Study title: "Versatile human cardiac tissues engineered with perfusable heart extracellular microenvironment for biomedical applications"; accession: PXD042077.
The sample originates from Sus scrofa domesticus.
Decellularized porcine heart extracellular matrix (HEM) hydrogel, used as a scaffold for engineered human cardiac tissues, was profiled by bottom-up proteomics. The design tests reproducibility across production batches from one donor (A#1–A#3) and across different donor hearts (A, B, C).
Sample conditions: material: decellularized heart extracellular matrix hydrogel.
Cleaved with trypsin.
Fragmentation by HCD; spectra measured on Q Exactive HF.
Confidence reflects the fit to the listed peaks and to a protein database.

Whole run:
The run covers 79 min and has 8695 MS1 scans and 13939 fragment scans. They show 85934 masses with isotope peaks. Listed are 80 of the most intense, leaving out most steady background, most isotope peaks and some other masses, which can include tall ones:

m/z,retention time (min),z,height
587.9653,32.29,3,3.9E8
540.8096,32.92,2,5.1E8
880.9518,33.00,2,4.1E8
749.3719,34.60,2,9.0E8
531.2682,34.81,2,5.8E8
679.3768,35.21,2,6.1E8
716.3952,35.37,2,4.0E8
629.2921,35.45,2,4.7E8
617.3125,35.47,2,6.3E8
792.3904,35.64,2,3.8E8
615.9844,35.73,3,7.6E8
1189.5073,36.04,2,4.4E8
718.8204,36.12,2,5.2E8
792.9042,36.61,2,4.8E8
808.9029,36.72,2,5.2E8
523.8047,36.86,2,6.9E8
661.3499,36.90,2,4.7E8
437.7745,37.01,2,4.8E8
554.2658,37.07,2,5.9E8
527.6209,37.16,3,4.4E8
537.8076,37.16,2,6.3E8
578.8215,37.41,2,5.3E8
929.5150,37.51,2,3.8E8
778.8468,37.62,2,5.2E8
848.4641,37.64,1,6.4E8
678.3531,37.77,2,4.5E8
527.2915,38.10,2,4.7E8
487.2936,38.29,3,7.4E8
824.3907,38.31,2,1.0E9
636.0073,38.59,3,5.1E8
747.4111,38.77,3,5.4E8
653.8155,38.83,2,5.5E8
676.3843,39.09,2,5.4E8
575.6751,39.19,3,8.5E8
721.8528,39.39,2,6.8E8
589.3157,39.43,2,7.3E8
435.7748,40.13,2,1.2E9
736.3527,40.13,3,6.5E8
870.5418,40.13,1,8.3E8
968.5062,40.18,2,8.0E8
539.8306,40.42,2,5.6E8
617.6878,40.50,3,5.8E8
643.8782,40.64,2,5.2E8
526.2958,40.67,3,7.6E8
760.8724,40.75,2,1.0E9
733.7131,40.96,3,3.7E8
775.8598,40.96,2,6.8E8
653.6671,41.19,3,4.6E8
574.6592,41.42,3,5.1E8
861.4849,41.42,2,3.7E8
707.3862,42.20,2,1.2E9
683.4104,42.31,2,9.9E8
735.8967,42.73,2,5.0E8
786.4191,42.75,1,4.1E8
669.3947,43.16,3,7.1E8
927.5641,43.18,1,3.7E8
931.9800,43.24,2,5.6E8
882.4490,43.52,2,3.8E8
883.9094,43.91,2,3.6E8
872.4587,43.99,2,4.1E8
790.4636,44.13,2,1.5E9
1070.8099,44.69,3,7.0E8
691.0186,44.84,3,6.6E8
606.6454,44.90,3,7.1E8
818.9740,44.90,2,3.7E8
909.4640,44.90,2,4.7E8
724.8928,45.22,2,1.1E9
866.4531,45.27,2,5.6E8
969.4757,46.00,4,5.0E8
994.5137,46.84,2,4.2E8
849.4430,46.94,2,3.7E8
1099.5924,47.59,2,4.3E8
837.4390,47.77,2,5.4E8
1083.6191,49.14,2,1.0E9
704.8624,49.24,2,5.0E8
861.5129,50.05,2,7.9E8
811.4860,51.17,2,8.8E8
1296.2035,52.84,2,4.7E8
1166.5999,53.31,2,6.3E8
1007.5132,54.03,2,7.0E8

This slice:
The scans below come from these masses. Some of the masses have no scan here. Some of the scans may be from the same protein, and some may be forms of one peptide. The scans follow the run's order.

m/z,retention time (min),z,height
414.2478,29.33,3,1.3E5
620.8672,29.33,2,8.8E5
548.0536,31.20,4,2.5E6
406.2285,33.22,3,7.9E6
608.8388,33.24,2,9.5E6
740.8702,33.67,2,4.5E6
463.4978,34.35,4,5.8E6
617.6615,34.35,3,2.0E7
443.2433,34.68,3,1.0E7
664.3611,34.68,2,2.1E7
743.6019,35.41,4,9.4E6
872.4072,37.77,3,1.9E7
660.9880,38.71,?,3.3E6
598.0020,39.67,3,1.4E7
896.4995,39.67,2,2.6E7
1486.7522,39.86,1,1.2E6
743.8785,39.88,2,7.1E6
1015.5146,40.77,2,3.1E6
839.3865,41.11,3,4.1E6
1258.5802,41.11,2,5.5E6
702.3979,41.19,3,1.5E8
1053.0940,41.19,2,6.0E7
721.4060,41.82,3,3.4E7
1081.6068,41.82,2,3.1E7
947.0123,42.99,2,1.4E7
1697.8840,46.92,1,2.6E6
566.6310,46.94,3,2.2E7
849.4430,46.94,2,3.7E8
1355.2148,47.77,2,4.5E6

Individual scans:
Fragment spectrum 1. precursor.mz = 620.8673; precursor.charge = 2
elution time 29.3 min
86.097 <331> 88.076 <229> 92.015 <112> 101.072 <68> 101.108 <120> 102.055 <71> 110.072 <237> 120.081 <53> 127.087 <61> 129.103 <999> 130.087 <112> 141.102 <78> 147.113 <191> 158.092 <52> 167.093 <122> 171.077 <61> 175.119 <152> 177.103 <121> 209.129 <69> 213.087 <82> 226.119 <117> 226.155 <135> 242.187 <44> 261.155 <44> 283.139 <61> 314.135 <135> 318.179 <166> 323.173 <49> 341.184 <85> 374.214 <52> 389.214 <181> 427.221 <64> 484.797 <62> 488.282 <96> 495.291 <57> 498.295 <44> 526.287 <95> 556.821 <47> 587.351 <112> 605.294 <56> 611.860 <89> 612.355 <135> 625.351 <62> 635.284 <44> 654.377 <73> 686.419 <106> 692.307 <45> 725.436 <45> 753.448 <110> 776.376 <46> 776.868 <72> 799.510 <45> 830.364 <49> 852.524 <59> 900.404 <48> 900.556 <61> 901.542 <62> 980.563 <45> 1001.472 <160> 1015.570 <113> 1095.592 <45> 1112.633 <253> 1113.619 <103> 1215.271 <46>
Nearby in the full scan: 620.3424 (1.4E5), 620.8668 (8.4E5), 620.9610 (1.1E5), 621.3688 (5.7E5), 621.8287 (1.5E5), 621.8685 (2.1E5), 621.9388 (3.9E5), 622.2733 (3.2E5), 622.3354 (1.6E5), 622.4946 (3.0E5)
Matches: {"KPDTIVVVAGNK": 0.99}
Fragment matches: L/I immonium at 86.097 | a1 at 101.108 | y1-H2O at 129.103 | y1-NH3 at 130.087 | y1 at 147.113 | b2-NH3 at 209.129 | internal PD at 213.087 | b2 at 226.155 | y2 at 261.155 | internal PDT at 314.135 | y3 at 318.179 | b3-H2O at 323.173 | b3 at 341.184 | y4 at 389.214 | internal PDTI at 427.221 | y5 at 488.282 | internal PDTIV at 526.287 | y11^2 at 556.821 | y6 at 587.351 | precursor-H2O^2 at 611.860 | precursor-NH3^2 at 612.355 | internal PDTIVV at 625.351 | b6 at 654.377 | y7 at 686.419 | b7 at 753.448 | y8 at 799.510 | b8 at 852.524 | y9 at 900.556 | b10 at 980.563 | y10 at 1015.570 | y11-NH3 at 1095.592 | y11 at 1112.633

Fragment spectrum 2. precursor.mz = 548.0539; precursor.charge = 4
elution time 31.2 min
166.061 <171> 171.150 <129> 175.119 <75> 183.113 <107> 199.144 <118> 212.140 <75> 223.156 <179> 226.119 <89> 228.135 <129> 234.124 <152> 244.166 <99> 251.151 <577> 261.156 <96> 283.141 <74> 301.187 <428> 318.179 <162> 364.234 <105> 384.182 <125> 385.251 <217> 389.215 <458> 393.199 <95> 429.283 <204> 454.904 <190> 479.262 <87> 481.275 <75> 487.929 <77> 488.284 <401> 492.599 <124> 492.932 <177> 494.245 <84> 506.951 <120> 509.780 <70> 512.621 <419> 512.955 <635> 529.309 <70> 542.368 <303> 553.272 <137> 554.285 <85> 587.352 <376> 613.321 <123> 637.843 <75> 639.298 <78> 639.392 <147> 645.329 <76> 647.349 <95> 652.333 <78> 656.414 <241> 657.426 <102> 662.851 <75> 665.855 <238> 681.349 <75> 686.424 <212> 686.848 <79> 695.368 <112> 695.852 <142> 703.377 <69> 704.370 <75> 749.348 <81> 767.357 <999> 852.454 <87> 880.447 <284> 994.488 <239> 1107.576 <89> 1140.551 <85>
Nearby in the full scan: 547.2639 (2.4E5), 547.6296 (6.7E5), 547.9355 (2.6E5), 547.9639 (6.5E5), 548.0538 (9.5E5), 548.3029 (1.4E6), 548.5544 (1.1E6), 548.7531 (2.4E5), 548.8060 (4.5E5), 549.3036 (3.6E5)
Relative to scan 1, this peptide measures about 948.47 Da heavier. Recurring here: scan 1's y2, y3, y4, y5, y6 and y7.
Matches: {"IHLDC[Carbamidomethyl]PGRKPDTIVVVAGNK": 0.99}
Fragment matches: a2 at 223.156 | internal VAG at 228.135 | b2 at 251.151 | y2 at 261.156 | y3 at 318.179 | b3 at 364.234 | y4 at 389.215 | b4 at 479.262 | y5 at 488.284 | y6 at 587.352 | b5 at 639.298 | b11^2 at 645.329 | y7 at 686.424 | b12-H2O^2 at 686.848 | b12^2 at 695.852

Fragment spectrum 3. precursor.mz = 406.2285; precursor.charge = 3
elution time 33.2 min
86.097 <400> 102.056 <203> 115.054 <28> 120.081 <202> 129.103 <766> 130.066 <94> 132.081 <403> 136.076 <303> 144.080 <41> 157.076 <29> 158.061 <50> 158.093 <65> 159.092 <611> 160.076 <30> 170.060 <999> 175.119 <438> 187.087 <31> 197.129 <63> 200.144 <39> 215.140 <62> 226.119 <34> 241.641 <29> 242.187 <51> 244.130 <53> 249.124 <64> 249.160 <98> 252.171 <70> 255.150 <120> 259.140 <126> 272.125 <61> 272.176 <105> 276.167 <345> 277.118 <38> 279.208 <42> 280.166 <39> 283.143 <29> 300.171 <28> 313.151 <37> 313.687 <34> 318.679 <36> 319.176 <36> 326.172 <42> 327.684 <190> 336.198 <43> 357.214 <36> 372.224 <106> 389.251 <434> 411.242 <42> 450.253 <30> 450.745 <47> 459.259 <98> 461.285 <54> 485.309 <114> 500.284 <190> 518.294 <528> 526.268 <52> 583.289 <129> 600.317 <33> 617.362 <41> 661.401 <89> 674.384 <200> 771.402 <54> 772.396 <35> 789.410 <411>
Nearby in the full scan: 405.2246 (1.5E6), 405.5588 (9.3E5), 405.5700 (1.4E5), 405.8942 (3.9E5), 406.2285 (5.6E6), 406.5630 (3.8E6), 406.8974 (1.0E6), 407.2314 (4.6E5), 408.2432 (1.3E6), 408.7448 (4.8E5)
Matches: {"WLKDGVELTR": 0.99}
Fragment matches: L/I immonium at 86.097 | E immonium at 102.056 | y1-NH3 at 158.093 | W immonium at 159.092 | y1 at 175.119 | internal LT-H2O at 197.129 | internal LT at 215.140 | internal LK at 242.187 | internal KD at 244.130 | y2-NH3 at 259.140 | internal DGV at 272.125 | a2 at 272.176 | y2 at 276.167 | b2 at 300.171 | internal LKD at 357.214 | y3-NH3 at 372.224 | y3 at 389.251 | b3-NH3 at 411.242 | y8-H2O^2 at 450.253 | y8-NH3^2 at 450.745 | y8^2 at 459.259 | y4-H2O at 500.284 | y4 at 518.294 | b4-NH3 at 526.268 | b5-NH3 at 583.289 | b5 at 600.317 | y5 at 617.362 | y6 at 674.384 | y7-H2O at 771.402 | y7 at 789.410

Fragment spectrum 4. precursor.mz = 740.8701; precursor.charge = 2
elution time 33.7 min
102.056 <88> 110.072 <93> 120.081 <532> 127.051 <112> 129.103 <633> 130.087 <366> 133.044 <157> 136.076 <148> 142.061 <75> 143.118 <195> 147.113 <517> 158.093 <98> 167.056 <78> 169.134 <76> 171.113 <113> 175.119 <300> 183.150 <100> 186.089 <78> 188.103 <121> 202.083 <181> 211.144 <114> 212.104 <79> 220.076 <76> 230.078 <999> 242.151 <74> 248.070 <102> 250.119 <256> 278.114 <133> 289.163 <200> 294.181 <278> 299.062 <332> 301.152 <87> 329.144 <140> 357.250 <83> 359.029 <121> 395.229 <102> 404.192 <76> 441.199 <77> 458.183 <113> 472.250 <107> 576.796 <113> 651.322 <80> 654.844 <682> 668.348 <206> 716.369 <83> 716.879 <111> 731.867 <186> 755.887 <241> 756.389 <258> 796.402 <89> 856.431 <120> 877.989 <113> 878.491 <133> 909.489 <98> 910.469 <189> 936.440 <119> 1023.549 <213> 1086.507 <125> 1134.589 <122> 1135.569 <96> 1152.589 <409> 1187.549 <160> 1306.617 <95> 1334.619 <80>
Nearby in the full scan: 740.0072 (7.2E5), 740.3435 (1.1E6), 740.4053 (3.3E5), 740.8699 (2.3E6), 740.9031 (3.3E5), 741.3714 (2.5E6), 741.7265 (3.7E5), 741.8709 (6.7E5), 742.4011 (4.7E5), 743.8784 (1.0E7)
Matches: {"[Carbamidomethyl]-DGVELTREETFK": 0.85, "D[Carbamidomethyl]GVELTREETFK": 0.05}
Same sequence; the site is what is uncertain.
Fragment matches (top candidate): E immonium at 102.056 | F immonium at 120.081 | y1-H2O at 129.103 | y1-NH3 at 130.087 | y1 at 147.113 | a2 at 202.083 | b2 at 230.078 | y2 at 294.181 | a3 at 301.152 | b3 at 329.144 | y3 at 395.229 | b4 at 458.183 | y9^2 at 576.796 | y11^2 at 654.844 | precursor-H2O^2 at 731.867 | y7 at 910.469 | y8 at 1023.549 | b9 at 1086.507 | y9-H2O at 1134.589 | y9-NH3 at 1135.569 | y9 at 1152.589 | b10 at 1187.549 | b11 at 1334.619

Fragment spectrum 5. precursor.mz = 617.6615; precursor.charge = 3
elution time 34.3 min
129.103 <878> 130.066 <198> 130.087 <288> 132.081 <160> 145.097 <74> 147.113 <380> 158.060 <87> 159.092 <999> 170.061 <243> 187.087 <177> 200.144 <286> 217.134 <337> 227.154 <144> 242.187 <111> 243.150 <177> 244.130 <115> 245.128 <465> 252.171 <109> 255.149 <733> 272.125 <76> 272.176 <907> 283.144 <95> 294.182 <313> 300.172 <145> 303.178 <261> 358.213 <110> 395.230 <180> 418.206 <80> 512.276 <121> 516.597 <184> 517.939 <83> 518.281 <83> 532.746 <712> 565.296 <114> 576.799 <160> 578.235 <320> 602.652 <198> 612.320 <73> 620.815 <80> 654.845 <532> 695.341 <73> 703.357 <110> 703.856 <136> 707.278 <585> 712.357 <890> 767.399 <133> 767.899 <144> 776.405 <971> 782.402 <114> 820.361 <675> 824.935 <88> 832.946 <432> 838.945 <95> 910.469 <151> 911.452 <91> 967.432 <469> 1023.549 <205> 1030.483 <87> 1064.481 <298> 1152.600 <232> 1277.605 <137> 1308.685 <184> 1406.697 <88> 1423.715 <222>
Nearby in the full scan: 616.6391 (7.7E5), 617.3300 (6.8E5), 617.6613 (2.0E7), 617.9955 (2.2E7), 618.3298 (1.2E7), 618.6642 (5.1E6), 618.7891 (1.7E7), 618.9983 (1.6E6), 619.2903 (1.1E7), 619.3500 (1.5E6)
Compared with scan 4, the neutral mass is about 370.24 Da heavier. The peaks in common include scan 4's y1, y2, y3, y7, y8, y9, y9^2 and y11^2.
Matches: {"WLKDGVELTREETFK": 0.99}
Fragment matches: y1-H2O at 129.103 | y1-NH3 at 130.087 | y1 at 147.113 | W immonium at 159.092 | internal LK at 242.187 | internal KD at 244.130 | internal DGV at 272.125 | a2 at 272.176 | y2 at 294.182 | b2 at 300.172 | y3 at 395.230 | y8^2 at 512.276 | y13^3 at 517.939 | y9^2 at 576.799 | y11^2 at 654.845 | y12-H2O^2 at 703.357 | y12-H2O^2+i at 703.856 | y12^2 at 712.357 | y13-H2O^2 at 767.399 | y13-NH3^2 at 767.899 | y13^2 at 776.405 | y14^2 at 832.946 | y7 at 910.469 | y8 at 1023.549 | y9 at 1152.600 | y11 at 1308.685 | y12 at 1423.715

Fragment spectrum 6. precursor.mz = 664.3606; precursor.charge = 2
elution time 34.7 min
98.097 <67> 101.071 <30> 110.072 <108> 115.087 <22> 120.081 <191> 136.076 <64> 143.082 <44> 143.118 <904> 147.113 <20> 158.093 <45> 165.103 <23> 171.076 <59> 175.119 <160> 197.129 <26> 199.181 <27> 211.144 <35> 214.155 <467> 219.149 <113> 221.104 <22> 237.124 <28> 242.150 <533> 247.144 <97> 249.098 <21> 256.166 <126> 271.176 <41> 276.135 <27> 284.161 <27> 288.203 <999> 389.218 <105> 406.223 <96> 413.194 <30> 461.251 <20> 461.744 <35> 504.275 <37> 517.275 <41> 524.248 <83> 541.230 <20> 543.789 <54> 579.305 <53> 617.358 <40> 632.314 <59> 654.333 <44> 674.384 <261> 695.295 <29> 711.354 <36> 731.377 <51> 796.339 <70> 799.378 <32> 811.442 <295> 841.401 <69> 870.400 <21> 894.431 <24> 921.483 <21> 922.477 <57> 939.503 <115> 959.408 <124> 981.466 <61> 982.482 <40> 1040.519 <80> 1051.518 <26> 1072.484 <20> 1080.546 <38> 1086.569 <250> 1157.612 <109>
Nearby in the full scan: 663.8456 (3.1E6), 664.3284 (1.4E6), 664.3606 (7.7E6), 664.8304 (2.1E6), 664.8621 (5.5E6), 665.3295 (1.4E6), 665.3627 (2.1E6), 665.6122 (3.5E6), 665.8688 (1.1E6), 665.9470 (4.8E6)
Matches: {"[Carbamidomethyl]-IAFQHGITDLR": 0.85}
Fragment matches: Q immonium at 101.071 | H immonium at 110.072 | F immonium at 120.081 | a1 at 143.118 | y1-NH3 at 158.093 | y1 at 175.119 | a2 at 214.155 | b2 at 242.150 | y2-NH3 at 271.176 | internal FQ at 276.135 | y2 at 288.203 | b3 at 389.218 | y7^2 at 406.223 | internal FQH at 413.194 | y8-H2O^2 at 461.251 | y8-NH3^2 at 461.744 | y4 at 504.275 | b4 at 517.275 | y9^2 at 543.789 | y10^2 at 579.305 | y5 at 617.358 | b5 at 654.333 | y6 at 674.384 | b6 at 711.354 | y7 at 811.442 | y8-H2O at 921.483 | y8-NH3 at 922.477 | y8 at 939.503 | b9 at 1040.519 | y9 at 1086.569 | y10 at 1157.612

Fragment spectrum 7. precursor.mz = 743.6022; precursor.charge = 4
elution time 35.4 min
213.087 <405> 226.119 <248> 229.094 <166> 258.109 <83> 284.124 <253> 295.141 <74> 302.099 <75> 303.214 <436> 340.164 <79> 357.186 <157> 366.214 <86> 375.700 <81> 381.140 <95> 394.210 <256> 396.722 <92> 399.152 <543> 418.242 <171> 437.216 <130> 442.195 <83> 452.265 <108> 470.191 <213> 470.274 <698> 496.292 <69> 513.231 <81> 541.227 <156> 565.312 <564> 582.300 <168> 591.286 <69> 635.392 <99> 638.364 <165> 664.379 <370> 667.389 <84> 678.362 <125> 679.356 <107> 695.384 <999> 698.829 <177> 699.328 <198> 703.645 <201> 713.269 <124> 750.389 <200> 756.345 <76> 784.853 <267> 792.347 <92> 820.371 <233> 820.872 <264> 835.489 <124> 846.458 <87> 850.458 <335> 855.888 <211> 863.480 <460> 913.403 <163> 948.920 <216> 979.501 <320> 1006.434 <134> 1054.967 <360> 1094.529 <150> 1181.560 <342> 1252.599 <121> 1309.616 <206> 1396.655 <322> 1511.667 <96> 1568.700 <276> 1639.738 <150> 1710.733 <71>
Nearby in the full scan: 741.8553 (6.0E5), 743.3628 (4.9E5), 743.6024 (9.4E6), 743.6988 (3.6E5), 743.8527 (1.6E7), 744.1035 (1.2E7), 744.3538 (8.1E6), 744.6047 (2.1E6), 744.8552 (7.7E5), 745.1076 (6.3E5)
Matches: {"[Carbamidomethyl]-GNKIPAGPAPDADAAGDSGASDEWVFDRK": 0.70}
Fragment matches: internal PD at 213.087 | internal PAG at 226.119 | b2 at 229.094 | internal ADA at 258.109 | internal APD at 284.124 | internal DAD at 302.099 | y2 at 303.214 | b3-NH3 at 340.164 | b3 at 357.186 | internal PAGPA at 394.210 | b8^2 at 396.722 | internal PDAD at 399.152 | y3 at 418.242 | y11^3 at 437.216 | b4-H2O at 452.265 | internal PDADA at 470.191 | b4 at 470.274 | internal PDADAA at 541.227 | y4 at 565.312 | y9^2 at 591.286 | b6 at 638.364 | y5 at 664.379 | a7 at 667.389 | b7-NH3 at 678.362 | b7 at 695.384 | y12^2 at 698.829 | y12^2+i at 699.328 | y20^3 at 703.645 | y13^2 at 756.345 | y14^2 at 784.853 | y15^2 at 820.371 | y15^2+i at 820.872 | b9-NH3 at 846.458 | y6 at 850.458 | y16^2 at 855.888 | b9 at 863.480 | y17^2 at 913.403 | y18^2 at 948.920 | y7 at 979.501 | y19^2 at 1006.434 | y20^2 at 1054.967 | y8 at 1094.529 | y9 at 1181.560 | y10 at 1252.599 | y11 at 1309.616 | y12 at 1396.655 | y13 at 1511.667 | y14 at 1568.700 | y15 at 1639.738

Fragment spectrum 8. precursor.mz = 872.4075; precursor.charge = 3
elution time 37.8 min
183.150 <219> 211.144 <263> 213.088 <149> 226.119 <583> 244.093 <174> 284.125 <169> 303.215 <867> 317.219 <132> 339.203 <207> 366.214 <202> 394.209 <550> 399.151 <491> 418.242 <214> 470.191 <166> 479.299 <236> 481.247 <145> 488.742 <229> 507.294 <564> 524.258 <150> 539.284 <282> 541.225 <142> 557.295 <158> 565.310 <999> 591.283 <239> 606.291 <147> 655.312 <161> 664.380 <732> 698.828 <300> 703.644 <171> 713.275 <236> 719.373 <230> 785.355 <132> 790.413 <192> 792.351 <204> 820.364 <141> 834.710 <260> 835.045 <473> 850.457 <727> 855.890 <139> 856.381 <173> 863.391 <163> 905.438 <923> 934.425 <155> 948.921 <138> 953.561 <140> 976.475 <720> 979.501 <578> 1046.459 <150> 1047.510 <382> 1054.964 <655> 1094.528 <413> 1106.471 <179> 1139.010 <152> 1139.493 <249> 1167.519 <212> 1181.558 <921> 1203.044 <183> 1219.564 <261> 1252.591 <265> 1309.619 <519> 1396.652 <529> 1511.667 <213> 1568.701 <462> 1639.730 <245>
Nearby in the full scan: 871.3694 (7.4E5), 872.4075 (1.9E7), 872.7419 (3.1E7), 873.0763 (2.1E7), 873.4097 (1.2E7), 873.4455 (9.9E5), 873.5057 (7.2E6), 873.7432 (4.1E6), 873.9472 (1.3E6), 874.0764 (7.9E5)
Matches: {"IPAGPAPDADAAGDSGASDEWVFDRK": 0.80, "PIAGPAPDADAAGDSGASDEWVFDRK": 0.20}
The order of two neighbouring residues is in doubt.
Fragment matches (top candidate): a2 at 183.150 | b2 at 211.144 | internal PD at 213.088 | internal PAG at 226.119 | internal AGD at 244.093 | internal APD at 284.125 | y2 at 303.215 | b4 at 339.203 | internal PAGPA at 394.209 | internal PDAD at 399.151 | y3 at 418.242 | internal PDADA at 470.191 | a6 at 479.299 | y7-H2O^2 at 481.247 | b6 at 507.294 | internal PDADAA at 541.225 | y4 at 565.310 | y9^2 at 591.283 | y11^2 at 655.312 | y5 at 664.380 | y12^2 at 698.828 | b8 at 719.373 | b9 at 790.413 | y25^3 at 834.710 | y25^3+i at 835.045 | y6 at 850.457 | y16^2 at 855.890 | b10 at 905.438 | y18^2 at 948.921 | b11 at 976.475 | y7 at 979.501 | y20-NH3^2 at 1046.459 | b12 at 1047.510 | y20^2 at 1054.964 | y8 at 1094.528 | y22^2 at 1139.010 | y23^2 at 1167.519 | y9 at 1181.558 | y24^2 at 1203.044 | b14 at 1219.564 | y10 at 1252.591 | y11 at 1309.619 | y12 at 1396.652 | y13 at 1511.667 | y14 at 1568.701 | y15 at 1639.730

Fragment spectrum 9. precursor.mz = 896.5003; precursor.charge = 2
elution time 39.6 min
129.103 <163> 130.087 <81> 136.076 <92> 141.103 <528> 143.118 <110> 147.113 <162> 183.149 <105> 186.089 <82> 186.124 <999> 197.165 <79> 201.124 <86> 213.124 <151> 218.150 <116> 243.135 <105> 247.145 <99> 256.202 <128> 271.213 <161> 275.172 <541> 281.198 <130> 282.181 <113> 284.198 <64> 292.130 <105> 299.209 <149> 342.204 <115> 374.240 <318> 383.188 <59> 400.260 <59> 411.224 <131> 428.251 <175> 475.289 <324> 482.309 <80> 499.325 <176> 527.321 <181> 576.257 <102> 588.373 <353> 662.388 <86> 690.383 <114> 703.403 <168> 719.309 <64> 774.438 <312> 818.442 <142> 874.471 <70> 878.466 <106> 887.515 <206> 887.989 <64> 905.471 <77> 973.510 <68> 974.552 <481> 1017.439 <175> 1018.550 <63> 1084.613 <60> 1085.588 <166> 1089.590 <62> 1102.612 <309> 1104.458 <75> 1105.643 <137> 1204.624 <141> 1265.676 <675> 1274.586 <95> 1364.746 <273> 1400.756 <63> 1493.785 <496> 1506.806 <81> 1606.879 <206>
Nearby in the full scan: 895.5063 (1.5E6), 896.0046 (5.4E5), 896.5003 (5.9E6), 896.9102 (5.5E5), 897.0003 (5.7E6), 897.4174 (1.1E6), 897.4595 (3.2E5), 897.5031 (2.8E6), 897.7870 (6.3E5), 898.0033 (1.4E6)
Matches: {"[Carbamidomethyl]-KLEVYQSIADLTVGAK": 0.90}
Fragment matches: y1-H2O at 129.103 | y1-NH3 at 130.087 | Y immonium at 136.076 | y1 at 147.113 | b1 at 186.124 | y2-NH3 at 201.124 | y2 at 218.150 | internal LE at 243.135 | a2 at 271.213 | y3 at 275.172 | b2-H2O at 281.198 | b2-NH3 at 282.181 | internal YQ at 292.130 | b2 at 299.209 | internal LEV at 342.204 | y4 at 374.240 | a3 at 400.260 | b3-NH3 at 411.224 | b3 at 428.251 | y5 at 475.289 | a4 at 499.325 | b4 at 527.321 | y6 at 588.373 | a5 at 662.388 | b5 at 690.383 | y7 at 703.403 | y8 at 774.438 | b6 at 818.442 | y9 at 887.515 | precursor-NH3^2 at 887.989 | b7 at 905.471 | y10 at 974.552 | b8 at 1018.550 | y11-NH3 at 1085.588 | b9 at 1089.590 | y11 at 1102.612 | b10 at 1204.624 | y12 at 1265.676 | y13 at 1364.746 | b12-H2O at 1400.756 | y14 at 1493.785 | y15 at 1606.879

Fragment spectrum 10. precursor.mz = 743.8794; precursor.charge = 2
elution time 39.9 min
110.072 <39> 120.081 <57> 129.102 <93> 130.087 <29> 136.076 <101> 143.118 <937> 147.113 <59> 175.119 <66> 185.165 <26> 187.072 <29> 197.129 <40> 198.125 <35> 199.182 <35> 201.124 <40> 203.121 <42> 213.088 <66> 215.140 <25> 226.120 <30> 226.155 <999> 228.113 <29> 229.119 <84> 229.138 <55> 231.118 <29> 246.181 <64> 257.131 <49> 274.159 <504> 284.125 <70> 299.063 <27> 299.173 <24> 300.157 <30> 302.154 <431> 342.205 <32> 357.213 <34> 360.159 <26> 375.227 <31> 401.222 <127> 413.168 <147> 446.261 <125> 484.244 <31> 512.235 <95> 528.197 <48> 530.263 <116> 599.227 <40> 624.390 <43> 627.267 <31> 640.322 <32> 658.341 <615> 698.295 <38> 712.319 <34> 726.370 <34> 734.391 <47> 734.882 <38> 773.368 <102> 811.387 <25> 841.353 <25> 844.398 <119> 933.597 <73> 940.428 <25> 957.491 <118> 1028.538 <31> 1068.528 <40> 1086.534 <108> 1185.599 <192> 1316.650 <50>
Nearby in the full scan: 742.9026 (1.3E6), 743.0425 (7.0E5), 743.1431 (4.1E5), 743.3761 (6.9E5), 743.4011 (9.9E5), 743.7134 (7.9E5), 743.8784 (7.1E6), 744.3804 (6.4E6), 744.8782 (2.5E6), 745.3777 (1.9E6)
Matches: {"[Carbamidomethyl]-LMVELADPDAEVK": 0.85}
Fragment matches: y1-H2O at 129.102 | y1-NH3 at 130.087 | a1 at 143.118 | y1 at 147.113 | internal AD at 187.072 | internal VE-CO at 201.124 | internal MV-CO at 203.121 | internal DP at 213.088 | internal VE at 229.119 | internal MV at 231.118 | y2 at 246.181 | a2 at 274.159 | internal ADP at 284.125 | internal LAD at 300.157 | b2 at 302.154 | internal VEL at 342.205 | y3-H2O at 357.213 | internal MVE at 360.159 | y3 at 375.227 | b3 at 401.222 | internal PDAE at 413.168 | y4 at 446.261 | internal PDAEV at 512.235 | b4 at 530.263 | y6 at 658.341 | y7 at 773.368 | y8 at 844.398 | y9 at 957.491 | y10-H2O at 1068.528 | y10 at 1086.534 | y11 at 1185.599 | y12 at 1316.650

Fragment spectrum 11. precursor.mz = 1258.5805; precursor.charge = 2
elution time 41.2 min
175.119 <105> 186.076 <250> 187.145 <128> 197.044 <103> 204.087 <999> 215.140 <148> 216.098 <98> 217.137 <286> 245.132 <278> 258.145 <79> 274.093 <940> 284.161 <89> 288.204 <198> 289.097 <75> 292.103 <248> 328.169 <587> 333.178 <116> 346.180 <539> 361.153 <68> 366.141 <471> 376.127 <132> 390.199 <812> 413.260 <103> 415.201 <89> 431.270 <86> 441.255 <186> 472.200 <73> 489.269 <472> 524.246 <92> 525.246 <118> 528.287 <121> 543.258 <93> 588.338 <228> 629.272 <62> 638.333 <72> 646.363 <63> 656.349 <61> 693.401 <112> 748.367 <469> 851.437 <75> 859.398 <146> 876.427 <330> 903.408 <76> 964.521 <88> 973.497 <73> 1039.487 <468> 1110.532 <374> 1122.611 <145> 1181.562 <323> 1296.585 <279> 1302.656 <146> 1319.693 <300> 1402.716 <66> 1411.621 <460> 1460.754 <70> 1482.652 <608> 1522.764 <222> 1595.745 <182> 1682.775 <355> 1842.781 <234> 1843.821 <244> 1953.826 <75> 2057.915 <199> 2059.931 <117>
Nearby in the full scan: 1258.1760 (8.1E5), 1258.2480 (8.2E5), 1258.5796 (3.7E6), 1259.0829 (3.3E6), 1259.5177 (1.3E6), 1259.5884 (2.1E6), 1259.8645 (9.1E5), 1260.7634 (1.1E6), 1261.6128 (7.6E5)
Matches: {"MLTISQC[Carbamidomethyl]SLADDAAYQC[Carbamidomethyl]VVGGEK": 0.99}
Fragment matches: internal LT-CO at 187.145 | internal LT at 215.140 | internal SQ at 216.098 | a2 at 217.137 | b2 at 245.132 | y2-H2O at 258.145 | internal QC[Carbamidomethyl] at 289.097 | b3-H2O at 328.169 | y3 at 333.178 | b3 at 346.180 | internal C[Carbamidomethyl]SL at 361.153 | internal SQC[Carbamidomethyl] at 376.127 | y4 at 390.199 | b4-H2O at 441.255 | y5 at 489.269 | b5-H2O at 528.287 | y6 at 588.338 | b6-H2O at 656.349 | y7 at 748.367 | y8-NH3 at 859.398 | y8 at 876.427 | b8-H2O at 903.408 | y9 at 1039.487 | y10 at 1110.532 | y11 at 1181.562 | y12 at 1296.585 | y13 at 1411.621 | y14 at 1482.652 | y15 at 1595.745 | y16 at 1682.775 | y17 at 1842.781 | y18-NH3 at 1953.826 | y19 at 2057.915

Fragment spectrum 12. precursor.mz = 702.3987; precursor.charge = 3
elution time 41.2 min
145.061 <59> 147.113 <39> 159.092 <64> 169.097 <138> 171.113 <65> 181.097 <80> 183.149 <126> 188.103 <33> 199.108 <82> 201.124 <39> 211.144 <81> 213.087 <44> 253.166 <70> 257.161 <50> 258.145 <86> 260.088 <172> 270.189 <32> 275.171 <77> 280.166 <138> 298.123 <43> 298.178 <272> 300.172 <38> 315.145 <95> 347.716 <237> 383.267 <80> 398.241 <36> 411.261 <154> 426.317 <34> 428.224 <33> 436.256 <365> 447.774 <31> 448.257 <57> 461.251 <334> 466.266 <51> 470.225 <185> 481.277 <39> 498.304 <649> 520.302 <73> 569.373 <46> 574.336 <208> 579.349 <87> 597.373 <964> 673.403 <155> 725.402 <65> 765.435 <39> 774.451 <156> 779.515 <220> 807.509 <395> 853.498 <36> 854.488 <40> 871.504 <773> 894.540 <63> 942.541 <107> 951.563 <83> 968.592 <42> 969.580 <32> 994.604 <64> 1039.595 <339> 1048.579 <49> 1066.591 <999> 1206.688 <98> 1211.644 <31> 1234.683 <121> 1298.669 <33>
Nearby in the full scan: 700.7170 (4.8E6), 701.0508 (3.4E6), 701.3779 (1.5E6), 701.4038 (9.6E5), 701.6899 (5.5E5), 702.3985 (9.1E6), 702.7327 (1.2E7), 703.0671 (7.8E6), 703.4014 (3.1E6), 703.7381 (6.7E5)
Matches: {"LRLDVPISGDPAPTVIWQK": 0.99}
Fragment matches: internal SG at 145.061 | y1 at 147.113 | W immonium at 159.092 | internal PA at 169.097 | internal PT-CO at 171.113 | internal PT-H2O at 181.097 | internal PI-CO at 183.149 | internal PT at 199.108 | internal IS at 201.124 | internal PI at 211.144 | internal DP at 213.087 | b2-NH3 at 253.166 | y2-H2O at 257.161 | y2-NH3 at 258.145 | internal SGD at 260.088 | b2 at 270.189 | y2 at 275.171 | internal PIS-H2O at 280.166 | internal PIS at 298.178 | internal IW at 300.172 | internal WQ at 315.145 | b6^2 at 347.716 | internal PTVI at 411.261 | y7^2 at 436.256 | b8^2 at 447.774 | y3 at 461.251 | internal PAPTV at 466.266 | internal PISGD at 470.225 | b4-NH3 at 481.277 | b4 at 498.304 | y9^2 at 520.302 | a5 at 569.373 | y4 at 574.336 | internal PAPTVI at 579.349 | b5 at 597.373 | y5 at 673.403 | internal PTVIWQ at 725.402 | y6 at 774.451 | a7 at 779.515 | b7 at 807.509 | y7-H2O at 853.498 | y7 at 871.504 | b8 at 894.540 | y8 at 942.541 | b9 at 951.563 | y9 at 1039.595 | b10-H2O at 1048.579 | b10 at 1066.591 | a12 at 1206.688 | y11 at 1211.644 | b12 at 1234.683 | y12 at 1298.669

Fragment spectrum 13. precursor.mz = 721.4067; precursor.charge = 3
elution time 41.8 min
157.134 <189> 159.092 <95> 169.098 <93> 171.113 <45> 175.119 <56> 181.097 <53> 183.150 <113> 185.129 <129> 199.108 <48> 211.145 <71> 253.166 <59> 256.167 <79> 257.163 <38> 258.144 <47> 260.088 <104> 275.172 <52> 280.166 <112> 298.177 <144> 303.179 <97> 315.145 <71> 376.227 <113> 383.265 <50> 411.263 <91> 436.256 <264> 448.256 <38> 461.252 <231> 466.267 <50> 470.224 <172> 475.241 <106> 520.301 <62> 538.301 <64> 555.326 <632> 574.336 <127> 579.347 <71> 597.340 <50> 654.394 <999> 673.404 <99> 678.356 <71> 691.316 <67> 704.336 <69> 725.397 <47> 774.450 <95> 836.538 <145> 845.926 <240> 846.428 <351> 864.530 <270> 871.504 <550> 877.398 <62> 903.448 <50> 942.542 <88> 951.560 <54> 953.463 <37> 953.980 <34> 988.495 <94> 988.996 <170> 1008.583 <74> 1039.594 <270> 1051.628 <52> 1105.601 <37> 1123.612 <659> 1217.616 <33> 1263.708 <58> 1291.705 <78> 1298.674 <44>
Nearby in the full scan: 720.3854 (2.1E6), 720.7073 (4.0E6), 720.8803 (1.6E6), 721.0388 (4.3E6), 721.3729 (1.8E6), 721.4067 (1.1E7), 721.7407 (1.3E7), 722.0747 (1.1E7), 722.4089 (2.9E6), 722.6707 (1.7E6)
Relative to scan 12, the neutral mass is about 57.02 Da heavier. Shared peaks include that scan's y5, y6, y7, y7^2, y8, y9, y9^2 and y12. Shifted by that mass, divided by the ion's charge: scan 12's b4 to 555.326, b5 to 654.394, b6^2 to 376.227, b7 to 864.530, b8 to 951.560.
Matches: {"[Carbamidomethyl]-LRLDVPISGDPAPTVIWQK": 0.80}
Fragment matches: W immonium at 159.092 | internal PA at 169.098 | b1 at 171.113 | internal PT-H2O at 181.097 | internal PI-CO at 183.150 | internal PT at 199.108 | internal PI at 211.145 | y2-H2O at 257.163 | y2-NH3 at 258.144 | internal SGD at 260.088 | y2 at 275.172 | internal PIS-H2O at 280.166 | internal PIS at 298.177 | internal WQ at 315.145 | b6^2 at 376.227 | internal PTVI at 411.263 | y7^2 at 436.256 | y3 at 461.252 | internal PAPTV at 466.267 | internal PISGD at 470.224 | y9^2 at 520.301 | b4-NH3 at 538.301 | b4 at 555.326 | y4 at 574.336 | internal PAPTVI at 579.347 | internal PTVIW at 597.340 | b5 at 654.394 | y5 at 673.404 | internal PTVIWQ at 725.397 | y6 at 774.450 | a7 at 836.538 | b7 at 864.530 | y7 at 871.504 | y8 at 942.542 | b8 at 951.560 | b9 at 1008.583 | y9 at 1039.594 | b10-H2O at 1105.601 | b10 at 1123.612 | a12 at 1263.708 | b12 at 1291.705 | y12 at 1298.674

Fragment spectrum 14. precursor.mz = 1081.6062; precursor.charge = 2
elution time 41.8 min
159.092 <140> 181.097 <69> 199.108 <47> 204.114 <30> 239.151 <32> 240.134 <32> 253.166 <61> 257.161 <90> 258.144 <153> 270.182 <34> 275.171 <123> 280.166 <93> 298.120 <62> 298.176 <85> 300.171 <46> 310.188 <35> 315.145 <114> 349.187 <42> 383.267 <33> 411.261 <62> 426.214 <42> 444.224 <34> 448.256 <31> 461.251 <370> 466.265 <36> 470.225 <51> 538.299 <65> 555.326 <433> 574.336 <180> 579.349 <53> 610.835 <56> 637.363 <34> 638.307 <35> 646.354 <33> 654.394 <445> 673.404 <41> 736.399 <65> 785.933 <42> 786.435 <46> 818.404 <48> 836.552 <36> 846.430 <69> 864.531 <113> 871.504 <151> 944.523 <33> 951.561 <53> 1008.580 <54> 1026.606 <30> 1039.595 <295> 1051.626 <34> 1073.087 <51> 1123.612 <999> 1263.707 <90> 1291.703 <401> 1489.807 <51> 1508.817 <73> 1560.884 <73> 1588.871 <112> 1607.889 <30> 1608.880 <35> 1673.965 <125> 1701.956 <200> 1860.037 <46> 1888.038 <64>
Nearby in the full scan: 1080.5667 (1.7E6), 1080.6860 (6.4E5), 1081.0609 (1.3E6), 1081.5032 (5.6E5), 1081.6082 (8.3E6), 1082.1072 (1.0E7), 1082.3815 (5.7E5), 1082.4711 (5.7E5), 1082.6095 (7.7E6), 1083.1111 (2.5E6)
Against scan 12, this peptide measures about 57.02 Da heavier. Shared peaks include scan 12's y2, y3, y4, y5, y7 and y9. Moved by the same mass: scan 12's b4 to 555.326, b5 to 654.394, b7 to 864.531, b8 to 951.561, b9 to 1008.580.
Matches: {"[Carbamidomethyl]-LRLDVPISGDPAPTVIWQK": 0.50, "LRLD[Carbamidomethyl]VPISGDPAPTVIWQK": 0.05}
Same sequence; the site is what is uncertain.
Fragment matches (top candidate): W immonium at 159.092 | internal PT-H2O at 181.097 | internal PT at 199.108 | y2-H2O at 257.161 | y2-NH3 at 258.144 | y2 at 275.171 | internal PIS-H2O at 280.166 | internal PIS at 298.176 | internal IW at 300.171 | b2-NH3 at 310.188 | internal WQ at 315.145 | internal PTVI at 411.261 | y3-NH3 at 444.224 | y3 at 461.251 | internal PAPTV at 466.265 | internal PISGD at 470.225 | b4-NH3 at 538.299 | b4 at 555.326 | y4 at 574.336 | internal PAPTVI at 579.349 | b11^2 at 610.835 | b5-NH3 at 637.363 | b12^2 at 646.354 | b5 at 654.394 | y5 at 673.404 | b14-H2O^2 at 736.399 | b15-H2O^2 at 785.933 | b15-H2O^2+i at 786.435 | b7 at 864.531 | y7 at 871.504 | b17^2 at 944.523 | b8 at 951.561 | b9 at 1008.580 | y9 at 1039.595 | precursor-NH3^2 at 1073.087 | b10 at 1123.612 | a12 at 1263.707 | b12 at 1291.703 | b14 at 1489.807 | y14 at 1508.817 | a15 at 1560.884 | b15 at 1588.871 | y15 at 1607.889 | y15+i at 1608.880 | a16 at 1673.965 | b16 at 1701.956 | a17 at 1860.037 | b17 at 1888.038

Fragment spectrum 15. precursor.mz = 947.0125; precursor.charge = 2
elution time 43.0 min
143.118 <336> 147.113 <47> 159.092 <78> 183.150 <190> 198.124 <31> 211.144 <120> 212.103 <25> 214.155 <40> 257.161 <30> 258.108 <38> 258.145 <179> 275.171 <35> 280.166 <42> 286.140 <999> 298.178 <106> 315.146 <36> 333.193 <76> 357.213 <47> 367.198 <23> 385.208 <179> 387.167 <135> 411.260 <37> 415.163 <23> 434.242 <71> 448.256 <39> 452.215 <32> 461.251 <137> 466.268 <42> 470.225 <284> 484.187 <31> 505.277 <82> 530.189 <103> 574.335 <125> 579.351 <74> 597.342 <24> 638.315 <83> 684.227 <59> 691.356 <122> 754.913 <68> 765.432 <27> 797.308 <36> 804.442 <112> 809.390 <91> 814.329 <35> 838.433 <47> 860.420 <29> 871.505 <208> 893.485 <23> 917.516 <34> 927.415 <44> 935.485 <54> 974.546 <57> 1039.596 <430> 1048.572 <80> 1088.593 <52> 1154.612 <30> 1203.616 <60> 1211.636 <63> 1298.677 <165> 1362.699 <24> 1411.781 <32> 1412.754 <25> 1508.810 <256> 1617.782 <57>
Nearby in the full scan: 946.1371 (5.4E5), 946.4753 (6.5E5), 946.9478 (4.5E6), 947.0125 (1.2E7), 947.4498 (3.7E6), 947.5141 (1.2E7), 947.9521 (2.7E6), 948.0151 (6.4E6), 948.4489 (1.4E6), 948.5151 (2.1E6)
Relative to scan 12, the neutral mass is about 212.16 Da lighter. Shared peaks include that scan's y1, y2, y3, y4, y7, y9, y11 and y12. Moved by the same mass: that scan's b4 to 286.140 (b2 here), b5 to 385.208 (b3 here).
Matches: {"[Carbamidomethyl]-LDVPISGDPAPTVIWQK": 0.65}
Fragment matches: a1 at 143.118 | y1 at 147.113 | W immonium at 159.092 | internal PI-CO at 183.150 | internal PI at 211.144 | y2-H2O at 257.161 | a2 at 258.145 | y2 at 275.171 | internal PIS-H2O at 280.166 | b2 at 286.140 | internal PIS at 298.178 | internal WQ at 315.146 | a3 at 357.213 | b3-H2O at 367.198 | b3 at 385.208 | internal PTVI at 411.260 | y3 at 461.251 | internal PAPTV at 466.268 | internal PISGD at 470.225 | y4 at 574.335 | internal PAPTVI at 579.351 | internal PTVIW at 597.342 | y14^2 at 754.913 | y15^2 at 804.442 | y7 at 871.505 | y9 at 1039.596 | y10 at 1154.612 | y11 at 1211.636 | y12 at 1298.677 | y14 at 1508.810

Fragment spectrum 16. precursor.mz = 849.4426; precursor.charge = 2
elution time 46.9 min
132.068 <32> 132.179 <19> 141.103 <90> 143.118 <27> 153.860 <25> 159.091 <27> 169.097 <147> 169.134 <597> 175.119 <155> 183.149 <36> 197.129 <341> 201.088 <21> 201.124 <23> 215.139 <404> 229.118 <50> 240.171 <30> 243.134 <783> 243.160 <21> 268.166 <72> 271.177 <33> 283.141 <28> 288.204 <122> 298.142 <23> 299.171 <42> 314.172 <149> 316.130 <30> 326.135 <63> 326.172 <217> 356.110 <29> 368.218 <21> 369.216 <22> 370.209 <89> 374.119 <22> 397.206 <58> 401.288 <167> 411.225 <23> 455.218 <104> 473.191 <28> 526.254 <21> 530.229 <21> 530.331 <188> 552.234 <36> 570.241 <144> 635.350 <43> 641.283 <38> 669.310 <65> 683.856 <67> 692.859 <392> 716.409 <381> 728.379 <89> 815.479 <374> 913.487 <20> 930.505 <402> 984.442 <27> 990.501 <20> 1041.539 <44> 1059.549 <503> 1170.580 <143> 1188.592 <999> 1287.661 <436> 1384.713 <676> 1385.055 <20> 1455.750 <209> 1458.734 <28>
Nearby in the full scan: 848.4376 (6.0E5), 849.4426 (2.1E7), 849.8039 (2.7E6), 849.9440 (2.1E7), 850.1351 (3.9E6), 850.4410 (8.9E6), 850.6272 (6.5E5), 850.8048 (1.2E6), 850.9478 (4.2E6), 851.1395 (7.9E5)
Matches: {"LEAPVEEDVWEILR": 0.99}
Fragment matches: internal AP-CO at 141.103 | W immonium at 159.091 | internal AP at 169.097 | internal PV-CO at 169.134 | y1 at 175.119 | internal PV at 197.129 | internal EA at 201.088 | internal VE-CO at 201.124 | a2 at 215.139 | internal VE at 229.118 | b2 at 243.134 | internal APV at 268.166 | y2-NH3 at 271.177 | y2 at 288.204 | internal EAP at 298.142 | b3 at 314.172 | internal WE at 316.130 | internal PVE at 326.172 | internal EED-H2O at 356.110 | internal EED at 374.119 | internal EAPV at 397.206 | y3 at 401.288 | b4 at 411.225 | internal VEED at 473.191 | internal EDVW at 530.229 | y4 at 530.331 | internal PVEED at 570.241 | internal PVEEDV at 669.310 | y11-H2O^2 at 683.856 | y11^2 at 692.859 | y5 at 716.409 | y12^2 at 728.379 | y6 at 815.479 | y7-NH3 at 913.487 | y7 at 930.505 | y8-H2O at 1041.539 | y8 at 1059.549 | y9-H2O at 1170.580 | y9 at 1188.592 | y10 at 1287.661 | y11 at 1384.713 | y12 at 1455.750

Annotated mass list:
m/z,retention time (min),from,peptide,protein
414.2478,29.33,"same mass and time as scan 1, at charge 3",KPDTIVVVAGNK,"Myosin-binding protein C, cardiac-type (A0A8D0VYE9)"
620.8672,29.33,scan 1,KPDTIVVVAGNK,"Myosin-binding protein C, cardiac-type (A0A8D0VYE9)"
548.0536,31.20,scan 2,IHLDC[Carbamidomethyl]PGRKPDTIVVVAGNK,"Myosin-binding protein C, cardiac-type (A0A8D0VYE9)"
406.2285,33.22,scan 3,WLKDGVELTR,"Myosin-binding protein C, cardiac-type (A0A8D0VYE9)"
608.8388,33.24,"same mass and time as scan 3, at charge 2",WLKDGVELTR,"Myosin-binding protein C, cardiac-type (A0A8D0VYE9)"
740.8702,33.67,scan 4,[Carbamidomethyl]-DGVELTREETFK (site uncertain),"Myosin-binding protein C, cardiac-type (A0A8D0VYE9)"
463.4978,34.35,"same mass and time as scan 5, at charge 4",WLKDGVELTREETFK,"Myosin-binding protein C, cardiac-type (A0A8D0VYE9)"
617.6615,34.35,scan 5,WLKDGVELTREETFK,"Myosin-binding protein C, cardiac-type (A0A8D0VYE9)"
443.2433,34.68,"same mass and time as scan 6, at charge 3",[Carbamidomethyl]-IAFQHGITDLR,"Myosin-binding protein C, cardiac-type (A0A8D0VYE9)"
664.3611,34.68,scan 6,[Carbamidomethyl]-IAFQHGITDLR,"Myosin-binding protein C, cardiac-type (A0A8D0VYE9)"
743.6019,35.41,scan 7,[Carbamidomethyl]-GNKIPAGPAPDADAAGDSGASDEWVFDRK (uncertain),"Myosin-binding protein C, cardiac-type (A0A8D0VYE9), if the peptide is right"
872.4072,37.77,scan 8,IPAGPAPDADAAGDSGASDEWVFDRK (uncertain),"Myosin-binding protein C, cardiac-type (A0A8D0VYE9), if the peptide is right"
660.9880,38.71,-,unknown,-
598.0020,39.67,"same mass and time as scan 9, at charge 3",[Carbamidomethyl]-KLEVYQSIADLTVGAK,"Myosin-binding protein C, cardiac-type (A0A8D0VYE9)"
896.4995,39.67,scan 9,[Carbamidomethyl]-KLEVYQSIADLTVGAK,"Myosin-binding protein C, cardiac-type (A0A8D0VYE9)"
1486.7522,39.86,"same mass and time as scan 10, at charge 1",[Carbamidomethyl]-LMVELADPDAEVK,"Myosin-binding protein C, cardiac-type (A0A8D0VYE9)"
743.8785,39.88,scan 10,[Carbamidomethyl]-LMVELADPDAEVK,"Myosin-binding protein C, cardiac-type (A0A8D0VYE9)"
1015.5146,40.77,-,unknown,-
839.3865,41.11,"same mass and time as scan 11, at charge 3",MLTISQC[Carbamidomethyl]SLADDAAYQC[Carbamidomethyl]VVGGEK,"Myosin-binding protein C, cardiac-type (A0A8D0VYE9)"
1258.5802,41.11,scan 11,MLTISQC[Carbamidomethyl]SLADDAAYQC[Carbamidomethyl]VVGGEK,"Myosin-binding protein C, cardiac-type (A0A8D0VYE9)"
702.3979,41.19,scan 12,LRLDVPISGDPAPTVIWQK,"Myosin-binding protein C, cardiac-type (A0A8D0VYE9)"
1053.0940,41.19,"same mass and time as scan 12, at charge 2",LRLDVPISGDPAPTVIWQK,"Myosin-binding protein C, cardiac-type (A0A8D0VYE9)"
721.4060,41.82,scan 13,[Carbamidomethyl]-LRLDVPISGDPAPTVIWQK (uncertain),"Myosin-binding protein C, cardiac-type (A0A8D0VYE9), if the peptide is right"
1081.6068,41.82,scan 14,[Carbamidomethyl]-LRLDVPISGDPAPTVIWQK (uncertain),"Myosin-binding protein C, cardiac-type (A0A8D0VYE9), if the peptide is right"
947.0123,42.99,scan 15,[Carbamidomethyl]-LDVPISGDPAPTVIWQK (uncertain),"Myosin-binding protein C, cardiac-type (A0A8D0VYE9), if the peptide is right"
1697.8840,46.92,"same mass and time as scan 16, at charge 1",LEAPVEEDVWEILR,"Myosin-binding protein C, cardiac-type (A0A8D0VYE9)"
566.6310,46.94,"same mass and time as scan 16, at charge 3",LEAPVEEDVWEILR,"Myosin-binding protein C, cardiac-type (A0A8D0VYE9)"
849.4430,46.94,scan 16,LEAPVEEDVWEILR,"Myosin-binding protein C, cardiac-type (A0A8D0VYE9)"
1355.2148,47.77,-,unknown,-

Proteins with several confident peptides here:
- Scans 1, 2, 3, 4, 5, 6, 9, 10, 11, 12 and 16: 11 peptides of Myosin-binding protein C, cardiac-type (A0A8D0VYE9). These scans cover residues 384-397, 407-417, 454-466, 572-594, 638-652, 696-711 and 827-865 of its 1457 residues. Scans 7, 8, 13, 14 and 15 may belong here too.